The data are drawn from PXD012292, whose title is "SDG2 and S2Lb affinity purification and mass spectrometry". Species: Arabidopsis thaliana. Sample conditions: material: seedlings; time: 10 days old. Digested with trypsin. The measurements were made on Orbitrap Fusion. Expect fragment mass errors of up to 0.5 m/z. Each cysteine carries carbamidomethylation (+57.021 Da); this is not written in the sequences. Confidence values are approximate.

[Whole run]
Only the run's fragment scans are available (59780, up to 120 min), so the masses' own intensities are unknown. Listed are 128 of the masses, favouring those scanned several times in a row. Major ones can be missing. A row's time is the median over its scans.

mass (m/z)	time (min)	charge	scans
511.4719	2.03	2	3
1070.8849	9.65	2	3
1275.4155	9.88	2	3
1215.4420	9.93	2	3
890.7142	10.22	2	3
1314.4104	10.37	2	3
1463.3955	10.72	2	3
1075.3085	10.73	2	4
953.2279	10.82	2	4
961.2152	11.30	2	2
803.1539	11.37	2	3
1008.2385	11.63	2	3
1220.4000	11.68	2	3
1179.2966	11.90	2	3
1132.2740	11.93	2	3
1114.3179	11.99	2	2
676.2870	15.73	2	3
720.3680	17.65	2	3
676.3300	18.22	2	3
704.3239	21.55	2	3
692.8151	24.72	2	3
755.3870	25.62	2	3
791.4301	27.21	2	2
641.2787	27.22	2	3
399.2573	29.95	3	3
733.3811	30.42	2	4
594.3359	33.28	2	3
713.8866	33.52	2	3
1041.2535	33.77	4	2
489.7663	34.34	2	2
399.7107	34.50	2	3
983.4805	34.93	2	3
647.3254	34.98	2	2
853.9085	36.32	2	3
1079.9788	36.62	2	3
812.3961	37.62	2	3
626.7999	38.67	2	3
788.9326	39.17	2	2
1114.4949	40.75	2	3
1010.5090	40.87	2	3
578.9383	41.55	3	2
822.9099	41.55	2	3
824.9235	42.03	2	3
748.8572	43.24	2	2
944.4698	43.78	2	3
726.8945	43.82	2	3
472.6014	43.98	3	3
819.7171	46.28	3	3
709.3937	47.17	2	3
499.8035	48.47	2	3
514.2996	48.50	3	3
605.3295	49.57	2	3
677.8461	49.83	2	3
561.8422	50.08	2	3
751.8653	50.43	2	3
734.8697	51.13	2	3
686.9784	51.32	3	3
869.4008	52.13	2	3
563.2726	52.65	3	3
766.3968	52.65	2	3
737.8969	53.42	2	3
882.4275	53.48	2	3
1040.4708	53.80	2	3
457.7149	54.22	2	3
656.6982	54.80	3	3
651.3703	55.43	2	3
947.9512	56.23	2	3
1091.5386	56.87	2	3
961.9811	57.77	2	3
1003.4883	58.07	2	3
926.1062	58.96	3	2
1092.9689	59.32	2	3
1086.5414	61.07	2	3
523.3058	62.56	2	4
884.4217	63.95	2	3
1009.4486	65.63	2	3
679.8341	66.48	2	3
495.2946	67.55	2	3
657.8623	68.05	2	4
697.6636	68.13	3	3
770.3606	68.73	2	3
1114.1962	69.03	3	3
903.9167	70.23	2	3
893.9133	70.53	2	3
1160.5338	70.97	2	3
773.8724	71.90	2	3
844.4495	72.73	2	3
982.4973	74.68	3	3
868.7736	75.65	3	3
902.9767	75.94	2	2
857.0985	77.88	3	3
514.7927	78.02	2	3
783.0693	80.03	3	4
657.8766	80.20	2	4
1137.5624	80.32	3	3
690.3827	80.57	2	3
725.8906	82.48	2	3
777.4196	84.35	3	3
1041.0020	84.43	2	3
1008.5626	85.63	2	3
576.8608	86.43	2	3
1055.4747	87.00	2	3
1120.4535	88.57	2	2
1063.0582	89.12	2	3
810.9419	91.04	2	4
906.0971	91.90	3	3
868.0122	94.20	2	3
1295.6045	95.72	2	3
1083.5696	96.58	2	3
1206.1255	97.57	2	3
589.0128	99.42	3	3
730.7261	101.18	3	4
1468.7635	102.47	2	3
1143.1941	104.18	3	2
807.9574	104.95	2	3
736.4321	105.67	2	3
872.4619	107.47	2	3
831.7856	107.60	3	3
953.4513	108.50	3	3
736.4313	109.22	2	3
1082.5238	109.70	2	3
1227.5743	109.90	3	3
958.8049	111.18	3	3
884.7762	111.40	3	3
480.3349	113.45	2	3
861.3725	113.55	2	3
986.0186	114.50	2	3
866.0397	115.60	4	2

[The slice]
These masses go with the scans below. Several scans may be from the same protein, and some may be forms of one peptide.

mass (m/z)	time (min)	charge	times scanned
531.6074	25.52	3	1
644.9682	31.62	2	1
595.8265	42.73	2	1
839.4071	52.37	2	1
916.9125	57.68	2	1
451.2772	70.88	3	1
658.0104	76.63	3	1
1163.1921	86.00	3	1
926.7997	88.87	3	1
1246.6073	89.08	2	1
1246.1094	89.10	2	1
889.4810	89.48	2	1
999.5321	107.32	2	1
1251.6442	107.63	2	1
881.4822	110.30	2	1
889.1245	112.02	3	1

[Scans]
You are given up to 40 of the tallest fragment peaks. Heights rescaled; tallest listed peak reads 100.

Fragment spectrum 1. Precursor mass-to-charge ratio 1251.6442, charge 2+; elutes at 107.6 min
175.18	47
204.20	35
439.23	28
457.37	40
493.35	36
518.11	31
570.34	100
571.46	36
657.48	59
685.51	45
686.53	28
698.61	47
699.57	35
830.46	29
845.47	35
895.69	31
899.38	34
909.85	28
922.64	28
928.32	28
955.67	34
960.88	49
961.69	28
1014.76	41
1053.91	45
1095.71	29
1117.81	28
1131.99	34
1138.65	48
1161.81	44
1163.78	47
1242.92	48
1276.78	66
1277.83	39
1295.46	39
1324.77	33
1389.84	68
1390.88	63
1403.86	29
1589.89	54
Top hit: SAINALDVETVIFDDELSPGQLR, probability 0.90
From: GTP binding protein-like (HFLX, Q9FJM0)
Interpreted peaks: 175.18 is y1, 657.48 is y6, 899.38 is y8, 1276.78 is y11, 1389.84 is y12, 1589.89 is y14, 909.85 is y16 2+, 457.37 is b5, 685.51 is b7, 439.23 is b5-H2O, 895.69 is b9-H2O, 1095.71 is b11-H2O, 570.34 is b6 or y5, 1014.76 is y9 or b10, 1242.92 is p-H2O 2+, 1277.83 is y11 13C, 1390.88 is y12 13C

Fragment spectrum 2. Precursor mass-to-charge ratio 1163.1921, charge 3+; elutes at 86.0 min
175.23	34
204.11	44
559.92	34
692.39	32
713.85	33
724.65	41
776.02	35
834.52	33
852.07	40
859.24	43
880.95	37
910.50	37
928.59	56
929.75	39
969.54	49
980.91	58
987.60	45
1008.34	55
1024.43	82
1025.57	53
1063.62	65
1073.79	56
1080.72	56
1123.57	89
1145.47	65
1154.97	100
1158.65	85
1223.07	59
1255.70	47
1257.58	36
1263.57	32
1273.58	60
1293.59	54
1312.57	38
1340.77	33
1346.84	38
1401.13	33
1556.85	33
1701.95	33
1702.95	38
Top hit: unidentified

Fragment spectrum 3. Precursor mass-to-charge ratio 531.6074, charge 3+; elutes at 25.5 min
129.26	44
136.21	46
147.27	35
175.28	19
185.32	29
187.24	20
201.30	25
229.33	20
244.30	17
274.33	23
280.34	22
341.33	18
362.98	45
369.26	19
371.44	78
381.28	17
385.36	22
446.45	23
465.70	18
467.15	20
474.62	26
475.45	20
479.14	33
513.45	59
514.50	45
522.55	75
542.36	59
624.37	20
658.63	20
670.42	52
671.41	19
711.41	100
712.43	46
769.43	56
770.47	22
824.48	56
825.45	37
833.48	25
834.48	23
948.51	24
Top hit: YLHQQVISNEAYK, probability 0.99
From: Probable protein phosphatase 2C 21 (PPC4-2, O81716)
Interpreted peaks: 147.27 is y1, 381.28 is y3, 624.37 is y5, 711.41 is y6, 824.48 is y7, 670.42 is b5, 769.43 is b6, 385.36 is b6 2+, 129.26 is y1-H2O, 542.36 is b4 or b9 2+, 136.21 is imm. Y, 671.41 is b5 13C, 712.43 is y6 13C, 770.47 is b6 13C, 825.45 is y7 13C

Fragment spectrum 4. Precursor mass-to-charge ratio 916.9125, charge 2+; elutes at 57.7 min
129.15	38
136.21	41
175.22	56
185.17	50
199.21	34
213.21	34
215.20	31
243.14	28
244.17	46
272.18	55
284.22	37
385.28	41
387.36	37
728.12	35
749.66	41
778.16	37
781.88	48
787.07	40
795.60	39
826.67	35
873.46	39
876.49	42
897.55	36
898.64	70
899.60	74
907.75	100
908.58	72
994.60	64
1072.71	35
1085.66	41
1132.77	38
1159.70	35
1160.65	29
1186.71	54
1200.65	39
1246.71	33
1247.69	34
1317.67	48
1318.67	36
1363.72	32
Top hit: DGVLMASDM[Oxidation]GGSYGSTLR, probability 0.90
From: Proteasome subunit beta type-4 (PBG1, Q7DLR9)
Interpreted peaks: 175.22 is y1, 897.55 is y9, 1159.70 is y11, 1246.71 is y12, 1317.67 is y13, 272.18 is b3, 385.28 is b4, 244.17 is a3, 907.75 is p-H2O 2+, 136.21 is imm. Y, 1160.65 is y11 13C, 1318.67 is y13 13C

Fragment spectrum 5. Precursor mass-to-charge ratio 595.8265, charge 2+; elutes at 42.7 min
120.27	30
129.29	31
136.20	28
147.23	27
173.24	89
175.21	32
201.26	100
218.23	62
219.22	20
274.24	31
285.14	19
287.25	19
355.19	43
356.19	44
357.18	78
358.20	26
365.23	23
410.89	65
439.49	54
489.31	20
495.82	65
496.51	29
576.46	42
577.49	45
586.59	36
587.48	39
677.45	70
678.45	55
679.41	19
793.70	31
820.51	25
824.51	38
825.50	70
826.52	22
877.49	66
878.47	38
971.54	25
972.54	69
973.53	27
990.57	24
Top hit: SLLGPM[Oxidation]GLTSAK, probability 0.99
From: Protein ILITYHIA (ILA, F4I893)
Interpreted peaks: 147.23 is y1, 218.23 is y2, 576.46 is y6, 820.51 is y8, 410.89 is y8 2+, 877.49 is y9, 439.49 is y9 2+, 990.57 is y10, 495.82 is y10 2+, 201.26 is b2, 129.29 is y1-H2O, 287.25 is y3-H2O, 173.24 is a2, 586.59 is p-H2O 2+, 878.47 is y9 13C

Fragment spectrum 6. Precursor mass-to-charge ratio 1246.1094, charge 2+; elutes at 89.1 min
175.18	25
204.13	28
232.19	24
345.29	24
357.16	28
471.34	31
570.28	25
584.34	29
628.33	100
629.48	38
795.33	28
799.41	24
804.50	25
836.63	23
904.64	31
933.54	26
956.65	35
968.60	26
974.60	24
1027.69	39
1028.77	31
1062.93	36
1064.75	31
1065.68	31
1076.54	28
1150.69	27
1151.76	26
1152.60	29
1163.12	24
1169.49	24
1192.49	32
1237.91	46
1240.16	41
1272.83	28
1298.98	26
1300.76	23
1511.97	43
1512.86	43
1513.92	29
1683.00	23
Top hit: NLNEIIFM[Oxidation]NNGLNSCLPADIGR, probability 0.90
From: Leucine-rich repeat extensin-like protein 4 (LRX4, Q9LHF1)
Interpreted peaks: 175.18 is y1, 232.19 is y2, 345.29 is y3, 628.33 is y6, 1272.83 is y12, 471.34 is b4, 584.34 is b5, 974.60 is b8-NH3, 629.48 is y6 13C

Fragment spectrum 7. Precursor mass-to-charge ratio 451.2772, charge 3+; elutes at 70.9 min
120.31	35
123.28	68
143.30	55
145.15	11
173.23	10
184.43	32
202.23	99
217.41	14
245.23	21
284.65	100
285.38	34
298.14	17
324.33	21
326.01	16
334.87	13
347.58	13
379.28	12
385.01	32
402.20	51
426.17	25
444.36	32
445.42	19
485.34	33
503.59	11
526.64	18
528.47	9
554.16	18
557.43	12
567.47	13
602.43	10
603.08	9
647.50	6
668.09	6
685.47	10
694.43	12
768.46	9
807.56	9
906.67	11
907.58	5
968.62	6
Top hit: FPTVVLHLPSLK with an M+1 precursor, probability 0.99
From: Leucine-rich repeat extensin-like protein 4 (LRX4, Q9LHF1)
Interpreted peaks: 444.36 is y4, 557.43 is y5, 694.43 is y6, 807.56 is y7, 906.67 is y8, 503.59 is y9 2+, 554.16 is y10 2+, 602.43 is y11 2+, 402.20 is y11 3+, 245.23 is b2, 123.28 is b2 2+, 907.58 is b8, 603.08 is b11 2+, 120.31 is imm. F

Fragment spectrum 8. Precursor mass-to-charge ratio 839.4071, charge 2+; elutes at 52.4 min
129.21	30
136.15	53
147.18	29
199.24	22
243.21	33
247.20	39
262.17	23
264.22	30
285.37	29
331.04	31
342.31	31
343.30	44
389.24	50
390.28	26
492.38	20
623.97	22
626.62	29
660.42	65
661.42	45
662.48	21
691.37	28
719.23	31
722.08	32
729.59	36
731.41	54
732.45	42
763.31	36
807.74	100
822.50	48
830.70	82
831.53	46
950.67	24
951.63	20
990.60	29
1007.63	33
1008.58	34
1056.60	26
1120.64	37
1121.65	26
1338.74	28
Top hit: QGVCIGLNEVM[Oxidation]ASAGR, probability 0.35
From: Protein ILITYHIA (ILA, F4I893), if the peptide is right
Interpreted peaks: 950.67 is y9, 1120.64 is y11, 285.37 is b3, 830.70 is p-H2O 2+, 1121.65 is y11 13C

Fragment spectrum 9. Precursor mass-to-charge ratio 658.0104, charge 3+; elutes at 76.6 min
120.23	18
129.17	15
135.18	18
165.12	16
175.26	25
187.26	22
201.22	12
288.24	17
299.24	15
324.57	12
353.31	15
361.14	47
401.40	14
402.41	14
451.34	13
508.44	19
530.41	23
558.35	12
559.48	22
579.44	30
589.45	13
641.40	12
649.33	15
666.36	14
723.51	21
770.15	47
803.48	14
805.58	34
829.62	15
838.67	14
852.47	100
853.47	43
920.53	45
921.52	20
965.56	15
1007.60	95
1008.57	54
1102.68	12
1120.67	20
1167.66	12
Top hit: HSLLGASGEISDFQEILR, probability 0.99
From: Proteasome subunit beta type-4 (PBG1, Q7DLR9)
Interpreted peaks: 175.26 is y1, 288.24 is y2, 401.40 is y3, 201.22 is y3 2+, 530.41 is y4, 805.58 is y6, 920.53 is y7, 1007.60 is y8, 1120.67 is y9, 451.34 is b4, 508.44 is b5, 579.44 is b6, 666.36 is b7, 723.51 is b8, 852.47 is b9, 965.56 is b10, 1167.66 is b12, 641.40 is y5-NH3, 1102.68 is y9-H2O, 120.23 is imm. F, 853.47 is b9 13C, 921.52 is y7 13C, 1008.57 is y8 13C

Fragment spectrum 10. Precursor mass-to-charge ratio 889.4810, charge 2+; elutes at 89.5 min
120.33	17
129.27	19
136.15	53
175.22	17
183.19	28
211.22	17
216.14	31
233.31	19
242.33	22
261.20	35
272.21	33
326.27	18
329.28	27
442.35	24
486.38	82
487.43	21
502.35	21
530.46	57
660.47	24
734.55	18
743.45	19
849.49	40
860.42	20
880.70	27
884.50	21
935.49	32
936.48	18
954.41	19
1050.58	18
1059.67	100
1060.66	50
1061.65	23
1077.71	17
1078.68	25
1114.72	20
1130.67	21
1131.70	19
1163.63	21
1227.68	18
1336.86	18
Top hit: SQLLSFM[Oxidation]DQLIPTIR, probability 0.45
From: Protein ILITYHIA (ILA, F4I893), if the peptide is right
Interpreted peaks: 175.22 is y1, 486.38 is y4, 1336.86 is y11, 216.14 is b2, 329.28 is b3, 442.35 is b4, 880.70 is p-H2O 2+, 120.33 is imm. F, 487.43 is y4 13C

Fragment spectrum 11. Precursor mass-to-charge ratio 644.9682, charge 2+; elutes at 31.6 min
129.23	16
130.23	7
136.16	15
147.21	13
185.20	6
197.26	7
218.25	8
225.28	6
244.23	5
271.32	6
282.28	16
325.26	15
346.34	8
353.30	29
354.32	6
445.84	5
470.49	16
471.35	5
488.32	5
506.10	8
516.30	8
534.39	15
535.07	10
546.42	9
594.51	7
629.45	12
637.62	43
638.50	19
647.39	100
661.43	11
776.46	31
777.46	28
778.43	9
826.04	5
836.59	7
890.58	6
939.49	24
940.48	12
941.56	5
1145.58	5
Top hit: unassigned

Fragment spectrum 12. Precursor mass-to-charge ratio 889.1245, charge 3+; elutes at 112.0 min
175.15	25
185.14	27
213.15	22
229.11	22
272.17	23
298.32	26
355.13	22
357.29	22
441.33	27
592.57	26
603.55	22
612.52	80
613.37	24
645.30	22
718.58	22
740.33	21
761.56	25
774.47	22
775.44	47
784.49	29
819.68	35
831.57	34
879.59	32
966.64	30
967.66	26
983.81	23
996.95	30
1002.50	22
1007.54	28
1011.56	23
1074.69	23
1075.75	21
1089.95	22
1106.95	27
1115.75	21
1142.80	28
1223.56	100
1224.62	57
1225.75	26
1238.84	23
Top hit: ALIAAEYVGVQIDVPSDFQMGVTNK, probability 0.90
From: Probable elongation factor 1-gamma 1 (At1g09640, O04487)
Interpreted peaks: 1223.56 is y11, 612.52 is y11 2+, 775.44 is y14 2+, 185.14 is b2, 298.32 is b3, 831.57 is b8, 1115.75 is b11, 1074.69 is b20 2+, 761.56 is b15-H2O 2+, 1224.62 is y11 13C

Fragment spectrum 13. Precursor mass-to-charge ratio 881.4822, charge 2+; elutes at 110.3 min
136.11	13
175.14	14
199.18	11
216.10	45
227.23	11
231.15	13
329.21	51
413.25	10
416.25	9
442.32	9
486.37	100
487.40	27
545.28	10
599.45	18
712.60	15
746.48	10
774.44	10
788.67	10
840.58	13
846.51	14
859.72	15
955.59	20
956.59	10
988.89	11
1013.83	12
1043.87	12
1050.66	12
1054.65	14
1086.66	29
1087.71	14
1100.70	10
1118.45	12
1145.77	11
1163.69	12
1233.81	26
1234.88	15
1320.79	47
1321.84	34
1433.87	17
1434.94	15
Top hit: SQLLSFMDQLIPTIR, probability 0.99
From: Protein ILITYHIA (ILA, F4I893)
Interpreted peaks: 175.14 is y1, 486.37 is y4, 599.45 is y5, 712.60 is y6, 840.58 is y7, 955.59 is y8, 1086.66 is y9, 1233.81 is y10, 1320.79 is y11, 1433.87 is y12, 216.10 is b2, 329.21 is b3, 442.32 is b4, 1050.66 is b9, 1163.69 is b10, 199.18 is b2-NH3, 487.40 is y4 13C, 956.59 is y8 13C, 1087.71 is y9 13C, 1234.88 is y10 13C, 1321.84 is y11 13C, 1434.94 is y12 13C

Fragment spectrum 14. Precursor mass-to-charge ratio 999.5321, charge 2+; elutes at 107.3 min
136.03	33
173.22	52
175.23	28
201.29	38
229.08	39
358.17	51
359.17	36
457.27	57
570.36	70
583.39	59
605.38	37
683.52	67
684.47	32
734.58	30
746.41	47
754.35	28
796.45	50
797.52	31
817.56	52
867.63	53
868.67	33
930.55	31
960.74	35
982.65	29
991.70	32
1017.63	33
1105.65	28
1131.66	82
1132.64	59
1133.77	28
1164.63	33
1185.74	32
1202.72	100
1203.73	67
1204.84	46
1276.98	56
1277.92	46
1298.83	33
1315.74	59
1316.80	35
Top hit: DLEVLLLANSLAEQNEAR, probability 0.99
From: ARM repeat superfamily protein (C24_LOCUS8922, A0A5S9X1Z6)
Interpreted peaks: 175.23 is y1, 746.41 is y6, 817.56 is y7, 930.55 is y8, 1017.63 is y9, 1131.66 is y10, 1202.72 is y11, 1315.74 is y12, 229.08 is b2, 358.17 is b3, 457.27 is b4, 570.36 is b5, 683.52 is b6, 796.45 is b7, 867.63 is b8, 201.29 is a2, 684.47 is b6 13C, 797.52 is b7 13C, 868.67 is b8 13C, 1132.64 is y10 13C, 1203.73 is y11 13C, 1316.80 is y12 13C

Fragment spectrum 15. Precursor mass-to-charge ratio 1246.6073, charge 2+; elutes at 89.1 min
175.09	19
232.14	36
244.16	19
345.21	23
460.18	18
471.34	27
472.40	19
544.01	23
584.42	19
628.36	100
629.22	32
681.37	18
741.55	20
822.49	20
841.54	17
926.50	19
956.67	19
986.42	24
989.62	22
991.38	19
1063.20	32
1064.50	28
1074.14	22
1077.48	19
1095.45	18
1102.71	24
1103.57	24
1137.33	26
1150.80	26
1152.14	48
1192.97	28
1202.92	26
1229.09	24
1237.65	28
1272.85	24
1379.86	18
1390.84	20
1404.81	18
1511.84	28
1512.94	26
Top hit: NLNEIIFM[Oxidation]NNGLNSCLPADIGR with an M+1 precursor, probability 0.85; NLNEIIFM[Oxidation]NN[Deamidated]GLNSCLPADIGR, probability 0.10
From: Leucine-rich repeat extensin-like protein 4 (LRX4, Q9LHF1)
Interpreted peaks, assuming the first: 175.09 is y1, 232.14 is y2, 345.21 is y3, 460.18 is y4, 628.36 is y6, 741.55 is y7, 1102.71 is y10, 1272.85 is y12, 471.34 is b4, 584.42 is b5, 991.38 is b8, 1077.48 is a9, 629.22 is y6 13C

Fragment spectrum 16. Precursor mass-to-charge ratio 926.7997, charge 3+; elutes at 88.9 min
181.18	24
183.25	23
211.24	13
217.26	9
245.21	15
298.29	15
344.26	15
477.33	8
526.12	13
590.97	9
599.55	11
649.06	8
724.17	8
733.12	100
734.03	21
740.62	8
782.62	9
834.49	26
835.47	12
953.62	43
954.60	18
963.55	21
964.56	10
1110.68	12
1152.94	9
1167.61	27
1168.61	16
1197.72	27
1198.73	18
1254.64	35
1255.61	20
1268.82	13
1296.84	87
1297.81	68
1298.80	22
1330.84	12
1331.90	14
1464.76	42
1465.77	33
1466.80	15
Top hit: none found

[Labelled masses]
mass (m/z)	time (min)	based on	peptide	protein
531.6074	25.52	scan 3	YLHQQVISNEAYK	PPC4-2
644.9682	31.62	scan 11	no label	-
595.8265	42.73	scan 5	SLLGPM[Oxidation]GLTSAK	ILA
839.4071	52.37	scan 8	QGVCIGLNEVM[Oxidation]ASAGR (only a guess)	ILA, if the peptide is right
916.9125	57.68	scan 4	DGVLMASDM[Oxidation]GGSYGSTLR	PBG1
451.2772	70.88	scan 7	FPTVVLHLPSLK with an M+1 precursor	LRX4
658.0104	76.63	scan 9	HSLLGASGEISDFQEILR	PBG1
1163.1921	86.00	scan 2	no label	-
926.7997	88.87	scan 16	no label	-
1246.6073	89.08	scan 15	NLNEIIFM[Oxidation]NNGLNSCLPADIGR with an M+1 precursor	LRX4
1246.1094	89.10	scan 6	NLNEIIFM[Oxidation]NNGLNSCLPADIGR	LRX4
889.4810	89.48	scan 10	SQLLSFM[Oxidation]DQLIPTIR (only a guess)	ILA, if the peptide is right
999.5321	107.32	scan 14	DLEVLLLANSLAEQNEAR	ARM repeat superfamily protein (A0A5S9X1Z6)
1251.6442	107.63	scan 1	SAINALDVETVIFDDELSPGQLR	HFLX
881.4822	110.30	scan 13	SQLLSFMDQLIPTIR	ILA
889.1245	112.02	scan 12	ALIAAEYVGVQIDVPSDFQMGVTNK	At1g09640

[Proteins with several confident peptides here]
- Scans 4 and 9: 2 peptides of Proteasome subunit beta type-4 (PBG1, Q7DLR9). These scans cover residues 41-58 and 71-88 of its 246 residues.
- Scans 5 and 13: 2 peptides of Protein ILITYHIA (ILA, F4I893). These scans cover residues 815-826 and 2025-2039 of its 2696 residues. Scans 8 and 10 may belong here too.
- Scans 6, 7 and 15: 2 peptides of Leucine-rich repeat extensin-like protein 4 (LRX4, Q9LHF1). These scans cover residues 186-197 and 265-286 of its 494 residues.